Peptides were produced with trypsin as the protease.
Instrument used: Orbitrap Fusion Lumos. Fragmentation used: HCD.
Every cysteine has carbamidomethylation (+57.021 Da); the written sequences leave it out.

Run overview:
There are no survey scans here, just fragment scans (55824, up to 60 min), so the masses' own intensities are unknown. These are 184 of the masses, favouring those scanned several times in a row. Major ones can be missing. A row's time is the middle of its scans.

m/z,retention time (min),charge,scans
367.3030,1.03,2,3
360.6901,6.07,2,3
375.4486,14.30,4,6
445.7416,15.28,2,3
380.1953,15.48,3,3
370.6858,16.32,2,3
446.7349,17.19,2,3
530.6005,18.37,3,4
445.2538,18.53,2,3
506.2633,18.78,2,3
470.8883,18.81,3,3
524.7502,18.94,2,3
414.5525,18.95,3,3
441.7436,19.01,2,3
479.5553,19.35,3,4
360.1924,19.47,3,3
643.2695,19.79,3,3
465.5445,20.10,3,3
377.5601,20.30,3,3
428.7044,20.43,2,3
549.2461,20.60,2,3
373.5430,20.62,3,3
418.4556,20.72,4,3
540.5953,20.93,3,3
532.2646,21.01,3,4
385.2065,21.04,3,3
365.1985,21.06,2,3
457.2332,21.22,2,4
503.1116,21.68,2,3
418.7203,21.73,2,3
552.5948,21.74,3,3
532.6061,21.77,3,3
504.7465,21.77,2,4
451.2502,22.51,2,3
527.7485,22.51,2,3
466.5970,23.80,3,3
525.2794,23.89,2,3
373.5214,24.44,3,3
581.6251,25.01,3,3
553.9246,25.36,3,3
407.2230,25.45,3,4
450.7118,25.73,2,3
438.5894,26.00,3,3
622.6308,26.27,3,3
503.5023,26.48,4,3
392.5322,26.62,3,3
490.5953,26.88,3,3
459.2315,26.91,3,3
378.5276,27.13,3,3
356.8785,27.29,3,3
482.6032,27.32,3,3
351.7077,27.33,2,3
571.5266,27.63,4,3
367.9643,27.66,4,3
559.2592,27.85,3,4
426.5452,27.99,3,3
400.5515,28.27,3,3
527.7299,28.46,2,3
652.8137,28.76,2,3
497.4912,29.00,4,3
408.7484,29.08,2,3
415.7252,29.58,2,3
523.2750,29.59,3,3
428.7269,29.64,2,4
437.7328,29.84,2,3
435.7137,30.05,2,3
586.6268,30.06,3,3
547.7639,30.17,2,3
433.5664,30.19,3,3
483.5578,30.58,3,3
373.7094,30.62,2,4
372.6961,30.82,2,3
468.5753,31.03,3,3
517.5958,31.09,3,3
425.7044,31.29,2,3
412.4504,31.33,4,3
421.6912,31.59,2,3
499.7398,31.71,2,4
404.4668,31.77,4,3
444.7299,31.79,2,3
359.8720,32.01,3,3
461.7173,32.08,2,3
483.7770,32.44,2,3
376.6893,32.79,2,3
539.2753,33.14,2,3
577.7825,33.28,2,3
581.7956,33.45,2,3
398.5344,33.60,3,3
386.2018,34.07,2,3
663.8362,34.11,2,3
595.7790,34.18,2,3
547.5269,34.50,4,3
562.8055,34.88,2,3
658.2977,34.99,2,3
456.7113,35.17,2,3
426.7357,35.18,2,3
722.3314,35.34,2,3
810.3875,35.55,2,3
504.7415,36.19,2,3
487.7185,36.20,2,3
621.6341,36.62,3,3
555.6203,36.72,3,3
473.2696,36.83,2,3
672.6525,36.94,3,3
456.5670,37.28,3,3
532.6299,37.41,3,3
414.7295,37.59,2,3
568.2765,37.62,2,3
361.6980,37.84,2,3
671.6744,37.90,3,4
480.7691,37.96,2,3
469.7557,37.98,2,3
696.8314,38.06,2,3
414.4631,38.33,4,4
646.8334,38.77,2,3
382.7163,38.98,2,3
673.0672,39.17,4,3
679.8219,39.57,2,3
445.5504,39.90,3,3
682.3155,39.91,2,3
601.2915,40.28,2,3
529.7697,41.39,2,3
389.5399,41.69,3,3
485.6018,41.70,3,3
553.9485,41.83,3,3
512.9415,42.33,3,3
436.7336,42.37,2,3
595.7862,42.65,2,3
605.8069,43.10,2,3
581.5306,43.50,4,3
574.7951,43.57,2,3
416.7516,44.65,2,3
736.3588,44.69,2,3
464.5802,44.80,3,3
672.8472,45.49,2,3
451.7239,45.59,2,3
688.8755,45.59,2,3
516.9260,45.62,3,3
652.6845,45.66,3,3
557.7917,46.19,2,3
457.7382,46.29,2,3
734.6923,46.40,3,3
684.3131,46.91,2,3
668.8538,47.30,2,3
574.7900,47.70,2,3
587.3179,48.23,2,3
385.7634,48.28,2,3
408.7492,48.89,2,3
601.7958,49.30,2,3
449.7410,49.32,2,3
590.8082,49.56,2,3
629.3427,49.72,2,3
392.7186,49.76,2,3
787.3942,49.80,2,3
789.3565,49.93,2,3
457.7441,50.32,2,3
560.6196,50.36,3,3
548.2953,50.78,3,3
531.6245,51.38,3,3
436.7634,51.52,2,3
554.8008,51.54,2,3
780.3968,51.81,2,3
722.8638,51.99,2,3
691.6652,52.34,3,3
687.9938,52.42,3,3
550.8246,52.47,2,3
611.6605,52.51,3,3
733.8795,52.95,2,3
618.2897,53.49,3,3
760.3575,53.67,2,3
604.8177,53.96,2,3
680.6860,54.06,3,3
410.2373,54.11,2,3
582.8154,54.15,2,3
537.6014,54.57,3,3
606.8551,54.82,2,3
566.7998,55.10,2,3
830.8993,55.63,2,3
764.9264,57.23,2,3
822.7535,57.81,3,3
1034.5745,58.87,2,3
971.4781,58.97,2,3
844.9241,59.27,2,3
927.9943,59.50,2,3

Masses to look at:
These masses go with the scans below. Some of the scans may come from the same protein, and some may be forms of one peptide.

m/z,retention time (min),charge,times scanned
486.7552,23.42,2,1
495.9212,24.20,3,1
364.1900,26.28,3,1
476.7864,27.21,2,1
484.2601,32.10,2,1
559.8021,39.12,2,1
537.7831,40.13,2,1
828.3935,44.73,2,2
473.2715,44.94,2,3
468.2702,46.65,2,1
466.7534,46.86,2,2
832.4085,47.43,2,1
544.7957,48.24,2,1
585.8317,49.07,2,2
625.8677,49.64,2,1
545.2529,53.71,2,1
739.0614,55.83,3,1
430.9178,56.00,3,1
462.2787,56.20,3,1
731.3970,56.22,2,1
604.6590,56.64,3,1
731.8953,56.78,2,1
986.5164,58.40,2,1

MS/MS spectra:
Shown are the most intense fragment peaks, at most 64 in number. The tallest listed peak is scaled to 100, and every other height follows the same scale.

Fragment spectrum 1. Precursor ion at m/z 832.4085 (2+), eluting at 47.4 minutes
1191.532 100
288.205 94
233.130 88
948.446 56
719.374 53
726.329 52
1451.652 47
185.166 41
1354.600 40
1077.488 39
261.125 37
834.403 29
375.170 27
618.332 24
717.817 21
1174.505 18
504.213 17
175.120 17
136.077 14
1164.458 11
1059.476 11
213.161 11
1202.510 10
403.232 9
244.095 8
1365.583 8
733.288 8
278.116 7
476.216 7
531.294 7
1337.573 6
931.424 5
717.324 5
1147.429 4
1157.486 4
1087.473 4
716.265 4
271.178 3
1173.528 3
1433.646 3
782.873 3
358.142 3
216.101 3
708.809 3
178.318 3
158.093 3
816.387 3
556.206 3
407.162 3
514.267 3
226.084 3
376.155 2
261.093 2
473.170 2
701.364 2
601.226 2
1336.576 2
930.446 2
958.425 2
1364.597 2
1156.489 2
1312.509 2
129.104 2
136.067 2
Explained peaks: y1 +R (175.120), y2 +L (288.205), y3 +D (403.232), y4 +Q (531.294), y5 +S (618.332), y6 +T (719.374), y7 +D (834.403), y8 +N (948.446), y9 +E (1077.488), y10 +N (1191.532), y11 +Y (1354.600), y12 +P (1451.652), y12 2+ (726.329), y13 2+ +I (782.873), b2 +VI (213.161), y1-NH3 (158.093), y2-NH3 (271.178), y4-NH3 (514.267), y6-H2O (701.364), y7-H2O (816.387), y8-NH3 (931.424), y9-H2O (1059.476), y10-H2O (1173.528), y10-NH3 (1174.505), y11-H2O (1336.576), y11-NH3 (1337.573), y12-H2O (1433.646), y12-H2O 2+ (717.324), y12-NH3 2+ (717.817), a2 (185.166), internal SQ (216.101), internal NE-H2O (226.084), internal PY-CO (233.130), internal NE (244.095), internal PY (261.125), internal YN (278.116), internal PYN (375.170), internal YNE (407.162), internal NEND (473.170), internal PYNE (504.213), internal PYNEND (733.288), imm. Y (136.077)
Call: VIPYNENDTSQDLR (secure)

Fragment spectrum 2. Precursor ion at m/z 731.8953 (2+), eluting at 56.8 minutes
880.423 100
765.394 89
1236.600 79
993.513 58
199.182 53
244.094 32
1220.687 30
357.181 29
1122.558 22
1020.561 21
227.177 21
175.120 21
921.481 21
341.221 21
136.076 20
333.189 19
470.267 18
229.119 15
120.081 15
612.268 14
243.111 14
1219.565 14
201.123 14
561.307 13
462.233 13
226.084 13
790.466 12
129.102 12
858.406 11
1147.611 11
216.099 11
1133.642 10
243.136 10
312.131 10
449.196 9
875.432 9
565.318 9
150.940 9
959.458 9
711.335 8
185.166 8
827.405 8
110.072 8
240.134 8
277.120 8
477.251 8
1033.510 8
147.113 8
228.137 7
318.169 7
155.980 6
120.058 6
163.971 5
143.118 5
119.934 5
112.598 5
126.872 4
Explained peaks: y1 +R (175.120), y3 +GT (333.189), y4 +E (462.233), y5 +V (561.307), y7 +GF (765.394), y8 +N(+0.98) (880.423), y9 +L (993.513), y10 +E (1122.558), y11 +N (1236.600), b2 +II (227.177), b3 +N (341.221), b4 +E (470.267), y11-NH3 (1219.565), a2 (199.182), internal LN(+0.98)-CO (201.123), internal NE-CO (216.099), internal NE-H2O (226.084), internal IN (228.137), internal LN(+0.98) (229.119), internal EL (243.136), internal NE (244.094), internal INE (357.181), imm. F (120.081)
Call: IINELN(+0.98)GFVEGTR (probable)

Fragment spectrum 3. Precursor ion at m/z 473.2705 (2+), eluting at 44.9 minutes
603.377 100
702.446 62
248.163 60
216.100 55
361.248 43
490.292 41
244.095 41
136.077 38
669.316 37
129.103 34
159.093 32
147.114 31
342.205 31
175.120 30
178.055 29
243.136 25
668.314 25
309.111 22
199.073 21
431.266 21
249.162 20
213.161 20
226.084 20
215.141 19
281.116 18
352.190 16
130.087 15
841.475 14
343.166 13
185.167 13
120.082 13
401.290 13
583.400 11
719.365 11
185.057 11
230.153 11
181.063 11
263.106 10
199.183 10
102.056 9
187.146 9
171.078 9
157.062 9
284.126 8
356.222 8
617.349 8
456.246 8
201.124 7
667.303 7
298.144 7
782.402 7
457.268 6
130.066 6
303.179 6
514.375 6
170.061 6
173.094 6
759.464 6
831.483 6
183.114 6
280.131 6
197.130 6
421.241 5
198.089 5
Explained peaks: y1 +K (147.114), y2 +T (248.163), y3 +I (361.248), y4 +E (490.292), y5 +L (603.377), y6 +V (702.446), y7 +E (831.483), b2 +NE (244.095), b3 +V (343.166), b4 +L (456.246), y1-H2O (129.103), y1-NH3 (130.087), y2-H2O (230.153), b2-H2O (226.084), b7-NH3 (782.402), a2 (216.100), internal VL-CO (185.167), internal IT-CO (187.146), internal IT-H2O (197.130), internal VL (213.161), internal IT (215.141), internal LE (243.136), internal EVL (342.205), internal LEI (356.222), internal LEIT (457.268), imm. E (102.056)
Call: NEVLEITK (secure)

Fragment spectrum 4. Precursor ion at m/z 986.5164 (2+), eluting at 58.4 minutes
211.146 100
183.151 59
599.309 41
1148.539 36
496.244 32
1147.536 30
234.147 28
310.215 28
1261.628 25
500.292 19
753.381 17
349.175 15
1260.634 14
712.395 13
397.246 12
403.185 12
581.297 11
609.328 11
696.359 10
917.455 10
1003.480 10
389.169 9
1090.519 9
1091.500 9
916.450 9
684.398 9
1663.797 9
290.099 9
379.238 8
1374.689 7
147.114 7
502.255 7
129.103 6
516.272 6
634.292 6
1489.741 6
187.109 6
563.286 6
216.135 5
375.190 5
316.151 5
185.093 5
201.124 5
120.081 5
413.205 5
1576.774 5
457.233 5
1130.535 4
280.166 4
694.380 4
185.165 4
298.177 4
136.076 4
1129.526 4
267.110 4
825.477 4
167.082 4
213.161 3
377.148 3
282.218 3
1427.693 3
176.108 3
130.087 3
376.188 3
Explained peaks: y1 +K (147.114), y2 +S (234.147), y3 +D (349.175), y4 +F (496.244), y5 +I (609.328), y6 +S (696.359), y7 +G (753.381), y8 +Y (916.450), y9 +S (1003.480), y10 +S (1090.519), y11 +G (1147.536), y12 +I (1260.634), b2 +PL (211.146), b3 +V (310.215), b4 +S (397.246), b6 +SD (599.309), b7 +I (712.395), b8 +I (825.477), y1-H2O (129.103), y1-NH3 (130.087), y2-H2O (216.135), y11-H2O (1129.526), b4-H2O (379.238), b6-H2O (581.297), b7-H2O (694.380), a2 (183.151), a3 (282.218), a7 (684.398), internal LV-CO (185.165), internal VS (187.109), internal SI (201.124), internal LV (213.161), internal SSD (290.099), internal SDI (316.151), internal IFD (376.188), internal VSSD (389.169), internal SSDI (403.185), imm. F (120.081), imm. Y (136.076), y8 iso1 (917.455), y11-H2O iso1 (1130.535), y11 iso1 (1148.539)
Call: PLVSSDIIGSSYGSIFDSK (probable)

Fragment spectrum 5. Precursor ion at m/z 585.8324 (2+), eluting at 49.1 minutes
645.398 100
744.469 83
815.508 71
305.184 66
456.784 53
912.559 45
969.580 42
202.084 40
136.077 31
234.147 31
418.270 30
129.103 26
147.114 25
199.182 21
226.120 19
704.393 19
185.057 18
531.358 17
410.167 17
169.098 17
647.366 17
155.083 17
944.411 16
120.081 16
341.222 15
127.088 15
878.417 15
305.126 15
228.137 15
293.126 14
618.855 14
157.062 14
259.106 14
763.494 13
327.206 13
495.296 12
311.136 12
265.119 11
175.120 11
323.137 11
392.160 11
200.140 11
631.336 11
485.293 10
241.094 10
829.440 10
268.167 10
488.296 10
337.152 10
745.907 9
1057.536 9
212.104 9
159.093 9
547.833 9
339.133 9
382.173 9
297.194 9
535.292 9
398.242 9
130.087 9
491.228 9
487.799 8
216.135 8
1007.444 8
Explained peaks: y1 +K (147.114), y2 +S (234.147), y3 +A (305.184), y4 +I (418.270), y5 +L (531.358), y6 +N (645.398), y7 +V (744.469), y8 +A (815.508), y9 +P (912.559), y9 2+ (456.784), y10 +G (969.580), y10 2+ (485.293), b2 +SN (202.084), b3 +G (259.106), y1-H2O (129.103), y1-NH3 (130.087), y2-H2O (216.135), b2-NH3 (185.057), b3-H2O (241.094), b4-NH3 (339.133), b5-NH3 (410.167), internal GP-CO (127.088), internal GP (155.083), internal PA (169.098), internal NL-CO (200.140), internal GPA (226.120), internal NL (228.137), internal PAV (268.167), internal VNL (327.206), internal NLI (341.222), internal AVNL (398.242), internal PAVNL (495.296)
Call: SNGPAVNLIASK (secure)

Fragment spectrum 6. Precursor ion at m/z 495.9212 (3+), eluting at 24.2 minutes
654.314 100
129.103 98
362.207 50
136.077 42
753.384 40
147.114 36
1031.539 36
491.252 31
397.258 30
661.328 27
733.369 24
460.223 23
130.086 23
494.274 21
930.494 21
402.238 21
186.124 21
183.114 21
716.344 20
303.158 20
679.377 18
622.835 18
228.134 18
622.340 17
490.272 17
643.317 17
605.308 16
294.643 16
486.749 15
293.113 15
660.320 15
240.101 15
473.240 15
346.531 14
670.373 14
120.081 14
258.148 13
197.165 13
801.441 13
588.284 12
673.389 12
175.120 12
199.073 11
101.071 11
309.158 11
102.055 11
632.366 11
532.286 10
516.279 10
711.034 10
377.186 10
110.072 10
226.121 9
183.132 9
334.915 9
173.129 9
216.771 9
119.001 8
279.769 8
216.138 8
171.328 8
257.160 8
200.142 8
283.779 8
Explained peaks: y1 +K (147.114), y3 +SQ (362.207), y4 +E (491.252), y5 +Y (654.314), y6 +V (753.384), b2 +KS (216.138), b5 +FNQ (605.308), b5 2+ (303.158), b6 +Q (733.369), y1-H2O (129.103), y1-NH3 (130.086), y2-NH3 (258.148), y4-H2O (473.240), b4-NH3 (460.223), b5-NH3 (588.284), b5-NH3 2+ (294.643), b6-NH3 (716.344), internal QV-CO (200.142), internal QV (228.134), internal YE (293.113), imm. Q (101.071), imm. E (102.055), imm. F (120.081), imm. Y (136.077)
Call: KSFNQQVYESQK (secure)

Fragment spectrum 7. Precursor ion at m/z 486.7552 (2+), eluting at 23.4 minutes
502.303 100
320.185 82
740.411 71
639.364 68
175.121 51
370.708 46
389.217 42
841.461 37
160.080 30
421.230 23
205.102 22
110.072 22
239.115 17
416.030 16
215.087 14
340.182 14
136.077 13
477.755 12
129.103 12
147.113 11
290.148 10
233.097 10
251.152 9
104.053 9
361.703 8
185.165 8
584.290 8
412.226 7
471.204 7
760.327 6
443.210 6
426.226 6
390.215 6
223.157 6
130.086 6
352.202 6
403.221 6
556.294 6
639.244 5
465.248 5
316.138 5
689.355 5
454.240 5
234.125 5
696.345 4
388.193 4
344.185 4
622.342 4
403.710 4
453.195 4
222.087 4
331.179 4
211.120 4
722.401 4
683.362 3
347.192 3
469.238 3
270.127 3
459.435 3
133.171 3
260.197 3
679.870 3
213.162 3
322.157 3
Explained peaks: y1 +R (175.121), y2 +D (290.148), y3 +V (389.217), y4 +L (502.303), y5 +H (639.364), y5 2+ (320.185), y6 +T (740.411), y6 2+ (370.708), y7 +T (841.461), y7 2+ (421.230), b2 +MT (233.097), b4 +TH (471.204), b5 +L (584.290), b6 +V (683.362), y5-NH3 (622.342), y6-H2O (722.401), y6-H2O 2+ (361.703), y7-H2O 2+ (412.226), b2-H2O (215.087), b3-H2O (316.138), b4-H2O (453.195), a2 (205.102), a4 (443.210), a5 (556.294), p-H2O 2+ (477.755), internal LV-CO (185.165), internal TH-CO (211.120), internal LV (213.162), internal HL-CO (223.157), internal TH (239.115), internal HL (251.152), internal THL (352.202), internal HLVD (465.248), imm. M (104.053), imm. H (110.072)
Call: MTTHLVDR (secure)

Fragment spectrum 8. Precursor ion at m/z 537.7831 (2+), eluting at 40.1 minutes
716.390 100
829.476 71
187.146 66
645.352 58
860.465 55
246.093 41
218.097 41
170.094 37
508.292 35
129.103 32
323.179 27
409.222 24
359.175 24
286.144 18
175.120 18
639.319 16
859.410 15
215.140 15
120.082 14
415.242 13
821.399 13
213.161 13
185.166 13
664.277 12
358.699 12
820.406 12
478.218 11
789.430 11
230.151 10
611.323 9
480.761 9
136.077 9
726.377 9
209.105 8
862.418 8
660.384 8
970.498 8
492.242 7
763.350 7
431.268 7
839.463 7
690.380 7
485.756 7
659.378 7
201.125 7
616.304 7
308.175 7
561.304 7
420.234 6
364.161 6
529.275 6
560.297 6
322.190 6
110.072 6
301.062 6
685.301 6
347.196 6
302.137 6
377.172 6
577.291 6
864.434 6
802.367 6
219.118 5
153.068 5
Explained peaks: y1 +R (175.120), y3 +AY (409.222), y4 +V (508.292), y5 +H (645.352), y5 2+ (323.179), y6 +A (716.390), y6 2+ (358.699), y7 +L (829.476), y7 2+ (415.242), y8 2+ +M (480.761), b2 +NM (246.093), b3 +L (359.175), a2 (218.097), p-NH3 2+ (529.275), internal AH (209.105), internal AHV (308.175), internal LAH (322.190), imm. H (110.072), imm. Y (136.077)
Call: NMLAHVAYR (secure)

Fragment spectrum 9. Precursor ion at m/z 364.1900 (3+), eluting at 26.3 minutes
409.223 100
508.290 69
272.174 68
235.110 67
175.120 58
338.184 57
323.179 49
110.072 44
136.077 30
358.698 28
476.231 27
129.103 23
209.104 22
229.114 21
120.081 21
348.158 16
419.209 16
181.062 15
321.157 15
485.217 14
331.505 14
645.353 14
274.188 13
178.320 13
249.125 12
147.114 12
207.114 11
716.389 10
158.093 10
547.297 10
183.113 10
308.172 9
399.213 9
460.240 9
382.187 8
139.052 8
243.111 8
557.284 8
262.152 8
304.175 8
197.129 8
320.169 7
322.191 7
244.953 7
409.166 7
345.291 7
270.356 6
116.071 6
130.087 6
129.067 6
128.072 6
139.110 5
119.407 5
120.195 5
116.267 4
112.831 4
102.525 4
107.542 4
Relative to scan 8, the neutral mass is about 16.00 Da heavier. The peaks in common include that scan's y1, y3, y4, y5, y5 2+, y6 and y6 2+.
Explained peaks: y1 +R (175.120), y2 +Y (338.184), y3 +A (409.223), y4 +V (508.290), y5 +H (645.353), y5 2+ (323.179), y6 +A (716.389), y6 2+ (358.698), y1-NH3 (158.093), y2-NH3 (321.157), internal AY-CO (207.114), internal AH (209.104), internal AY (235.110), internal AHV (308.172), internal LAH (322.191), imm. H (110.072), imm. Y (136.077)
Call: NM(+15.99)LAHVAYR (secure)

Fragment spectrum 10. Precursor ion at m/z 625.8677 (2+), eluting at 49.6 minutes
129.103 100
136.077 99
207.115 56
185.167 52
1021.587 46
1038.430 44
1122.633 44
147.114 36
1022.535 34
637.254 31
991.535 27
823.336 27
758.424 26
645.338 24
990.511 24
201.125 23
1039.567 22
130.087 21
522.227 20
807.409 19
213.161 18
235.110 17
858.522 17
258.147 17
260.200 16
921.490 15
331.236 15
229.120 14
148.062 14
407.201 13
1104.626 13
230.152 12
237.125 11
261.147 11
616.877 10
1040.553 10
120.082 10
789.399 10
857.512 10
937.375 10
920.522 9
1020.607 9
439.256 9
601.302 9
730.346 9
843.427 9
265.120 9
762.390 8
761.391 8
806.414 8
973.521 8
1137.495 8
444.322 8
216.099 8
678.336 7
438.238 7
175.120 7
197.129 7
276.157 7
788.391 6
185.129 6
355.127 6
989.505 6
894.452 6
Explained peaks: y1 +K (147.114), y2 +I (260.200), y3 +A (331.236), y4 +L (444.322), y8 (857.512), b2 +KT (230.152), b7 (806.414), y1-H2O (129.103), y1-NH3 (130.087), b7-H2O (788.391), imm. Y (136.077), b7-H2O iso1 (789.399), y8 iso1 (858.522)
Call: KTYGENLLAIK picked at isotope +1 (probable)

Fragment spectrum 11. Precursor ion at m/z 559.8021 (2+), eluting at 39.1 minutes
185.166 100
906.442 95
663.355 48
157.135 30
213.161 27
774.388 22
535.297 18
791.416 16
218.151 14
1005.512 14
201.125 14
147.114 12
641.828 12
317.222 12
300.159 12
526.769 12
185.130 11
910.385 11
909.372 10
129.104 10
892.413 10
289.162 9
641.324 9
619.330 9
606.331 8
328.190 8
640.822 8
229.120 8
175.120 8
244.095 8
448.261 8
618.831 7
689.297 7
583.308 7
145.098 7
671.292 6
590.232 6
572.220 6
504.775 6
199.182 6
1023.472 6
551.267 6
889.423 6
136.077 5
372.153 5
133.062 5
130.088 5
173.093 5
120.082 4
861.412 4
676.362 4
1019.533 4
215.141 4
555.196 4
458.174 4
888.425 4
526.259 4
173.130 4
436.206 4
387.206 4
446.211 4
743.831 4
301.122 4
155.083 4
Explained peaks: y1 +K (147.114), y2 +A (218.151), y3 +V (317.222), y4 +M (448.261), y5 +S (535.297), y6 +A (606.331), y7 +G (663.355), y8 +Q (791.416), y9 +D (906.442), y10 +V (1005.512), b2 +LV (213.161), b3 +D (328.190), y1-H2O (129.104), y1-NH3 (130.088), y2-NH3 (201.125), y8-NH3 (774.388), y8-H2O 2+ (387.206), y9-H2O (888.425), y9-NH3 (889.423), a2 (185.166), internal DQ (244.095), internal DQGA (372.153)
Call: LVDQGASMVAK (secure)

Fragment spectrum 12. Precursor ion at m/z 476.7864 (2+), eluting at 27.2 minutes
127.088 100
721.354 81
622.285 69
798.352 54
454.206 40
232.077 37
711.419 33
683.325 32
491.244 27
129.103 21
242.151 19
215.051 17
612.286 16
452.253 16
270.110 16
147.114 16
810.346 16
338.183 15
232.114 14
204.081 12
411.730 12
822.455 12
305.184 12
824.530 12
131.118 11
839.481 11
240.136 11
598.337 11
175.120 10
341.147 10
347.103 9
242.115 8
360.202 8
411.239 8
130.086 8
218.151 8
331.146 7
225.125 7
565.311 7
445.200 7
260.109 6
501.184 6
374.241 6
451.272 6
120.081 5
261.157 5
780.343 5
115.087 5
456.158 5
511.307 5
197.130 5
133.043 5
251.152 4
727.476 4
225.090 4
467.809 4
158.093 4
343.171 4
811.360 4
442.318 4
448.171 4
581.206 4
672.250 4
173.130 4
Explained peaks: y1 +K (147.114), y2 +N (261.157), y3 +L (374.241), y4 +H (511.307), y5 +S (598.337), y6 +L (711.419), y7 +Q (839.481), b2 +IQ (242.151), y1-H2O (129.103), y1-NH3 (130.086), y7-NH3 (822.455), y7-H2O 2+ (411.239), y7-NH3 2+ (411.730), b2-NH3 (225.125)
Call: IQLSHLNK (probable); or IQISHLNK (outside chance)
These differ only by I and L, which have the same mass.

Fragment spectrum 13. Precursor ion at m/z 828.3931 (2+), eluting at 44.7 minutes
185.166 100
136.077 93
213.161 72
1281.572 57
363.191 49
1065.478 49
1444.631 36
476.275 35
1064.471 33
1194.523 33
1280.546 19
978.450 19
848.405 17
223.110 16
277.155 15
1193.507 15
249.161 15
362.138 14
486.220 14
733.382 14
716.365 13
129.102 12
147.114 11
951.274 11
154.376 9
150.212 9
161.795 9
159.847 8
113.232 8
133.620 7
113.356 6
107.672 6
Explained peaks: y1 +K (147.114), y3 +SE (363.191), y4 +I (476.275), y6 +QE (733.382), y7 +D (848.405), y9 +SE (1064.471), y11 +SE (1280.546), b2 +VL (213.161), y1-H2O (129.102), a2 (185.166), internal LY-CO (249.161), internal LY (277.155), internal DQEI (486.220), imm. Y (136.077)
Call: VLYSESEDQEISEK (secure)

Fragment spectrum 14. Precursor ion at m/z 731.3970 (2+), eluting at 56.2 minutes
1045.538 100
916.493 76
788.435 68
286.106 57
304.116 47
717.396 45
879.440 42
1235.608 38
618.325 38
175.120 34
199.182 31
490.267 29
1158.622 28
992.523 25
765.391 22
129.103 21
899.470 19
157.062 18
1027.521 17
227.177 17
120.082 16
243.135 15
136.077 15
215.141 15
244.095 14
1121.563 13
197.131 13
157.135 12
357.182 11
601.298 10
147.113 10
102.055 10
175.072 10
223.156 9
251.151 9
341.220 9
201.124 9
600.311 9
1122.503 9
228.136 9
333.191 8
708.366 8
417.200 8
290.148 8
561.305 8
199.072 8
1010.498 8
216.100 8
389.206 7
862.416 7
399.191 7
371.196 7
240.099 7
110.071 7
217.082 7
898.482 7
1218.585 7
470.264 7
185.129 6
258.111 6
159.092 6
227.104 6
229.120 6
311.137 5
Compared with scan 2, this peptide measures about 1.00 Da lighter. Recurring here: that scan's b2, b3, b4, y1, y3, y5 and y7. Shifted by that mass: scan 2's y8 to 879.440, y9 to 992.523, y10 to 1121.563, y11 to 1235.608.
Explained peaks: y1 +R (175.120), y3 +GT (333.191), y5 +VE (561.305), y6 +F (708.366), y7 +G (765.391), y8 +N (879.440), y9 +L (992.523), y10 +E (1121.563), y11 +N (1235.608), b2 +II (227.177), b3 +N (341.220), b4 +E (470.264), y8-NH3 (862.416), y11-NH3 (1218.585), a2 (199.182), internal INE (357.182), imm. E (102.055), imm. F (120.082)
Call: IINELNGFVEGTR (secure)

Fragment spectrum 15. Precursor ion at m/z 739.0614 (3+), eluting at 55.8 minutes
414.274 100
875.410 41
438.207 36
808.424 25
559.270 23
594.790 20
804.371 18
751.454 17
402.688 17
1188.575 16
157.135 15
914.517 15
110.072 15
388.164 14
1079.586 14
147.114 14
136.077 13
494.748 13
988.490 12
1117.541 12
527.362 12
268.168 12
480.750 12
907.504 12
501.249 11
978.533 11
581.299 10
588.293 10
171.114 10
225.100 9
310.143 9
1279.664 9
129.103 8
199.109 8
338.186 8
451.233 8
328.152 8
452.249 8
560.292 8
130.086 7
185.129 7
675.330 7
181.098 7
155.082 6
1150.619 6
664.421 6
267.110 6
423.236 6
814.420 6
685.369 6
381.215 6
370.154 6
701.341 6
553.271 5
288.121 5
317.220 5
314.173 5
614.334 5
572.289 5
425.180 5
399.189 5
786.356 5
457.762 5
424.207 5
Explained peaks: y1 +K (147.114), y3 +GL (317.220), y4 +P (414.274), y5 +I (527.362), y6 +H (664.421), y7 +S (751.454), y8 +Y (914.517), y8 2+ (457.762), b2 +AL (185.129), b3 +E (314.173), b4 +H (451.233), b5 +H (588.293), b6 +S (675.330), b7 +E (804.371), b7 2+ (402.688), b8 +A (875.410), b8 2+ (438.207), b9 +I (988.490), b9 2+ (494.748), b10 +E (1117.541), b10 2+ (559.270), b11 +A (1188.575), b11 2+ (594.790), y1-H2O (129.103), y1-NH3 (130.086), b7-H2O (786.356), a2 (157.135), a4 (423.236), internal PG (155.082), internal GL (171.114), internal HS (225.100), internal EH (267.110), internal IPG (268.168), internal SEA (288.121), internal SHI (338.186), internal YSH-H2O (370.154), internal YSH (388.164), internal HSEA (425.180), internal LYSH (501.249), imm. H (110.072), imm. Y (136.077)
Call: ALEHHSEAIEALYSHIPGLK (secure)

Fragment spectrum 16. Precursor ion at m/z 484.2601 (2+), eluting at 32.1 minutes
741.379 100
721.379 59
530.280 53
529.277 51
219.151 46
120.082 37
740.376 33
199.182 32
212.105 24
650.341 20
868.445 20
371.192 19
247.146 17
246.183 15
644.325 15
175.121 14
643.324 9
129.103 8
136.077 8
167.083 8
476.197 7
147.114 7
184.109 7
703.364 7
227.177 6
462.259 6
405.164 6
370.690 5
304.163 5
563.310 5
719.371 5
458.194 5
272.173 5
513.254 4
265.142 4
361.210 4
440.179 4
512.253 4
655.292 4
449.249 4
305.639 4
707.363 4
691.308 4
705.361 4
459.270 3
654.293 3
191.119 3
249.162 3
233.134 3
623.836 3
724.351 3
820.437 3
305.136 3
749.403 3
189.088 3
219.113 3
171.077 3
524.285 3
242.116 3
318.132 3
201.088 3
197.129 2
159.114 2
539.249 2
Explained peaks: y1 +K (147.114), y2 +V (246.183), y3 +D (361.210), y4 +T (462.259), y5 +T (563.310), y6 +S (650.341), y7 +A (721.379), y8 +F (868.445), b2 +VF (247.146), y1-H2O (129.103), y7-H2O (703.364), a2 (219.151), internal TTD (318.132), internal STTD (405.164), imm. F (120.082)
Call: VFASTTDVK (secure)

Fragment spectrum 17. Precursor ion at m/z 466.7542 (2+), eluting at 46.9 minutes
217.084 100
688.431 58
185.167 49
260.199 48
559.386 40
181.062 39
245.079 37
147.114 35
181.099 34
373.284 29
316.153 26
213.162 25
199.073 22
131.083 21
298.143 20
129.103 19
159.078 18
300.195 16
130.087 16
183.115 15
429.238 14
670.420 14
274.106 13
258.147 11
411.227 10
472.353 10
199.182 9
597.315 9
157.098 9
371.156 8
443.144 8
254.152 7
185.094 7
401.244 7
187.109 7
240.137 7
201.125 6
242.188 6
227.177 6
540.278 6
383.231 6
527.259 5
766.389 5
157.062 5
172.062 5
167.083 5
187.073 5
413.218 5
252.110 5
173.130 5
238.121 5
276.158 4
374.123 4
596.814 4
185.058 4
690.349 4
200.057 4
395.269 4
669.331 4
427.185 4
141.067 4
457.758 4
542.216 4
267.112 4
Explained peaks: y1 +K (147.114), y2 +L (260.199), y3 +I (373.284), y4 +V (472.353), y5 +S (559.386), y6 +E (688.431), b2 +DE (245.079), b3 +E (374.123), y1-H2O (129.103), y1-NH3 (130.087), y2-H2O (242.188), y6-H2O (670.420), b4-H2O (443.144), b5-H2O (542.216), a2 (217.084), internal VI-CO (185.167), internal SV (187.109), internal IL-CO (199.182), internal VI (213.162), internal IL (227.177), internal ESV-H2O (298.143), internal SVI (300.195), internal ESV (316.153), internal ESVI (429.238)
Call: DEESVILK (secure)

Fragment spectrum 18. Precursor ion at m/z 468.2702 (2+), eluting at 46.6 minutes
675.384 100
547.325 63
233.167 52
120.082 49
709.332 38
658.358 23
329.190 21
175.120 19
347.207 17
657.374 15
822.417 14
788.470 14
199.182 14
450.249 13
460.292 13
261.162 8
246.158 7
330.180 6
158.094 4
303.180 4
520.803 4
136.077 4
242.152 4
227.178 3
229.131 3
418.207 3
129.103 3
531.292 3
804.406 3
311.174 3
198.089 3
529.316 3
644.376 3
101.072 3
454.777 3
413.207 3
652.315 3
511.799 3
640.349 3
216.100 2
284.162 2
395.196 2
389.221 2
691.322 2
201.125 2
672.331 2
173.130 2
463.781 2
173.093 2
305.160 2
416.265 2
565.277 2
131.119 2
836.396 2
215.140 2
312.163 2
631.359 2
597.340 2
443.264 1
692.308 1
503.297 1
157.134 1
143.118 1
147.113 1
Explained peaks: y1 +R (175.120), y2 +A (246.158), y3 +T (347.207), y4 +I (460.292), y5 +S (547.325), y6 +Q (675.384), y7 +L (788.470), b2 +FL (261.162), b3 +Q (389.221), y1-NH3 (158.094), y2-NH3 (229.131), y3-NH3 (330.180), y4-NH3 (443.264), y5-H2O (529.316), y6-H2O (657.374), y6-NH3 (658.358), a2 (233.167), internal TA (173.093), internal SI-CO (173.130), internal QS-H2O (198.089), internal SI (201.125), internal IT (215.140), internal QS (216.100), internal LQ (242.152), imm. Q (101.072), imm. F (120.082)
Call: FLQSITAR (probable)

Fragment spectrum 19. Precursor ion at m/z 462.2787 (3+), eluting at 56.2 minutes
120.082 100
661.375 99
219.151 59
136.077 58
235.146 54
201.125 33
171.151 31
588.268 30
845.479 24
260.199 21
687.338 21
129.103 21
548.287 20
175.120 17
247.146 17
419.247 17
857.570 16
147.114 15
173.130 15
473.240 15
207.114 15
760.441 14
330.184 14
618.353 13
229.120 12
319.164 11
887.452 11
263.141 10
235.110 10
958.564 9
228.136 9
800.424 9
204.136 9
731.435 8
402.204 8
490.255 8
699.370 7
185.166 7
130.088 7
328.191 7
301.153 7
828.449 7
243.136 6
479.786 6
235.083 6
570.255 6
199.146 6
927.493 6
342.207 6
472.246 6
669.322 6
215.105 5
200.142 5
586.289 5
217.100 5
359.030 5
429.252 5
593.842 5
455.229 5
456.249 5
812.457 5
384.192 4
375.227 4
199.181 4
Explained peaks: y1 +K (147.114), y2 +L (260.199), y3 +D (375.227), y4 +D (490.255), y5 +K (618.353), y6 +I (731.435), y7 +N (845.479), y8 +I (958.564), y8 2+ (479.786), y10 2+ +DL (593.842), y11 3+ +V (429.252), b2 +VV (199.146), y1-H2O (129.103), y1-NH3 (130.088), y4-H2O (472.246), y7-NH3 (828.449), a2 (171.151)
Call: VVDLINIKDDLK (secure)

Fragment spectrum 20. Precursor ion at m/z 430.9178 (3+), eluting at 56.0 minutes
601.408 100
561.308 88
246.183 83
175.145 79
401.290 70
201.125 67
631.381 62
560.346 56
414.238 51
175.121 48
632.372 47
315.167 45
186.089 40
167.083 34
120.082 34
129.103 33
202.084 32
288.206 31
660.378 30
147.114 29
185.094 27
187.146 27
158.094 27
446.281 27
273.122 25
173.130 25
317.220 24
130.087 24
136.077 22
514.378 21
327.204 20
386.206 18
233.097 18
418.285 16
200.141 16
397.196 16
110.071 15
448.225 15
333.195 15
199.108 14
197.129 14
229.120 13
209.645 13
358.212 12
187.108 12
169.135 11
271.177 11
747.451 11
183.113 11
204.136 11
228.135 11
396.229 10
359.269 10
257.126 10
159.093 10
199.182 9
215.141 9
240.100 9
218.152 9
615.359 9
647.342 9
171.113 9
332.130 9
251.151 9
Explained peaks: y1 +K (147.114), y2 +V (246.183), y3 +L (359.269), y5 +SN (560.346), y6 +A (631.381), b3 +KGF (333.195), b4 +I (446.281), b5 +D (561.308), b6 +V (660.378), y1-H2O (129.103), y1-NH3 (130.087), y8-H2O 2+ (414.238), b3-H2O 2+ (158.094), a4 (418.285), internal ASN (273.122), internal SNL (315.167), internal NLV (327.204), internal ASNL (386.206), imm. F (120.082)
Call: KGFIDVASNLVK (probable)

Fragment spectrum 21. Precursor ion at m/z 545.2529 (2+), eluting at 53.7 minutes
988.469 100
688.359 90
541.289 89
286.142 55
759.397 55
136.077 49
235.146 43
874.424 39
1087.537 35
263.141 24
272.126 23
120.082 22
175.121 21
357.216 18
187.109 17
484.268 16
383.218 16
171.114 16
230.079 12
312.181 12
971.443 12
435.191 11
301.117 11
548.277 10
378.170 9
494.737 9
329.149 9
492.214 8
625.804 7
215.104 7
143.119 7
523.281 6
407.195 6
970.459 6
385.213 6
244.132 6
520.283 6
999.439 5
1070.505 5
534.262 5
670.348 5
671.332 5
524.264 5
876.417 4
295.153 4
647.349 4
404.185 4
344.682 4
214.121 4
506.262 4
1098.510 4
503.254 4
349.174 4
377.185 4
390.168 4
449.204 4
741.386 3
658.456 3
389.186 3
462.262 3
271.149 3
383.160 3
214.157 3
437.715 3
Explained peaks: no ion series assigned
Call: unidentified

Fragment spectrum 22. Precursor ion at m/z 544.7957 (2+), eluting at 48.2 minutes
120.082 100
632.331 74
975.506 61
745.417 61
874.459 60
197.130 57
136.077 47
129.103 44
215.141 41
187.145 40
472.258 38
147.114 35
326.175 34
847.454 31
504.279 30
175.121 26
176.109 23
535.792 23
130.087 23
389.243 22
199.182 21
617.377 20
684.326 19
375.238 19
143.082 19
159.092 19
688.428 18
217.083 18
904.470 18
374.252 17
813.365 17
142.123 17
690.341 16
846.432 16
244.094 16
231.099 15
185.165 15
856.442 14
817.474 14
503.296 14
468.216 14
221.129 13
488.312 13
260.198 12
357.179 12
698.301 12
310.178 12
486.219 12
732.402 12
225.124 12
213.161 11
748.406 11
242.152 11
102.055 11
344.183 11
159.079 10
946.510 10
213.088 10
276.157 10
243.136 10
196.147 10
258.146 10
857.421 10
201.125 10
Explained peaks: y1 +K (147.114), y2 +E (276.157), y3 +L (389.243), y6 +GAN(+0.98) (632.331), y7 +I (745.417), y8 +E (874.459), y9 +T (975.506), b2 +IT (215.141), b3 +E (344.183), y1-H2O (129.103), y1-NH3 (130.087), y2-H2O (258.146), y8-H2O (856.442), b2-H2O (197.130), b3-H2O (326.175), a2 (187.145), p-H2O 2+ (535.792), internal IGA (242.152), internal GAN(+0.98) (244.094), internal IGAN(+0.98) (357.179), imm. E (102.055)
Call: ITEIGAN(+0.98)LEK (probable)

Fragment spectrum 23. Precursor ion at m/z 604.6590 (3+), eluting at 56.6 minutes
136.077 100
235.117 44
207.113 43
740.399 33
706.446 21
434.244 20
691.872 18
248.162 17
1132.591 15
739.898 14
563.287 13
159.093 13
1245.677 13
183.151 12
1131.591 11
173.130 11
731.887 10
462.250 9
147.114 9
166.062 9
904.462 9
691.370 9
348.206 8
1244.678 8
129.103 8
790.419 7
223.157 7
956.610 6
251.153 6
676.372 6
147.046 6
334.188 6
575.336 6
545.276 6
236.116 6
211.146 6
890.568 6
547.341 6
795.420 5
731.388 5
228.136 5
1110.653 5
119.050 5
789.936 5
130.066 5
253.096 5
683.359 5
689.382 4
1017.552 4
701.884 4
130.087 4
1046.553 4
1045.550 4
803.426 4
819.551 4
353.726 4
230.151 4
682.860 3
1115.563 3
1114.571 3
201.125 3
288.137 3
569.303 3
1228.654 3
Explained peaks: y1 +K (147.114), y2 +T (248.162), y3 +W (434.244), y4 +E (563.287), y5 +L (676.372), y6 +N (790.419), y7 +N (904.462), y8 +I (1017.552), y9 +N (1131.591), y10 +I (1244.678), y11 2+ +H (691.370), y12 2+ +P (739.898), b7 (795.420), y1-H2O (129.103), y1-NH3 (130.087), y2-H2O (230.151), y4-H2O (545.276), y9-NH3 (1114.571), y11-NH3 2+ (682.860), y12-NH3 2+ (731.388), a2 (207.113), internal HI-CO (223.157), internal IN (228.136), internal HI (251.153), internal WT (288.137), internal VPH (334.188), internal PHI (348.206), internal PHIN (462.250), internal PHINI (575.336), internal PHININ (689.382), imm. Y (136.077), imm. W (159.093), y11-NH3 2+ iso1 (683.359), y9 iso1 (1132.591), y10 iso1 (1245.677)
Call: YAVPHININNLEWTK (secure)

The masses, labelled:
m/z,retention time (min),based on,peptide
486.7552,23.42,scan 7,MTTHLVDR
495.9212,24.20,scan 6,KSFNQQVYESQK
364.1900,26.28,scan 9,NM(+15.99)LAHVAYR
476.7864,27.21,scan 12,IQLSHLNK
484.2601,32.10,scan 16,VFASTTDVK
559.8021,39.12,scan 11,LVDQGASMVAK
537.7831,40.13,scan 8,NMLAHVAYR
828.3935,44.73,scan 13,VLYSESEDQEISEK
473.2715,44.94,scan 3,NEVLEITK
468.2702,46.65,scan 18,FLQSITAR
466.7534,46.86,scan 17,DEESVILK
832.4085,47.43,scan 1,VIPYNENDTSQDLR
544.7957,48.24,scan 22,ITEIGAN(+0.98)LEK
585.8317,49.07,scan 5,SNGPAVNLIASK
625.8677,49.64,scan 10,KTYGENLLAIK picked at isotope +1
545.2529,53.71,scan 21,unlabelled
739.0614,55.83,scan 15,ALEHHSEAIEALYSHIPGLK
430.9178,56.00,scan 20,KGFIDVASNLVK
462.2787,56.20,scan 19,VVDLINIKDDLK
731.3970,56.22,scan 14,IINELNGFVEGTR
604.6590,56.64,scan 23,YAVPHININNLEWTK
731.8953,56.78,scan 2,IINELN(+0.98)GFVEGTR
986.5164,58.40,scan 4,PLVSSDIIGSSYGSIFDSK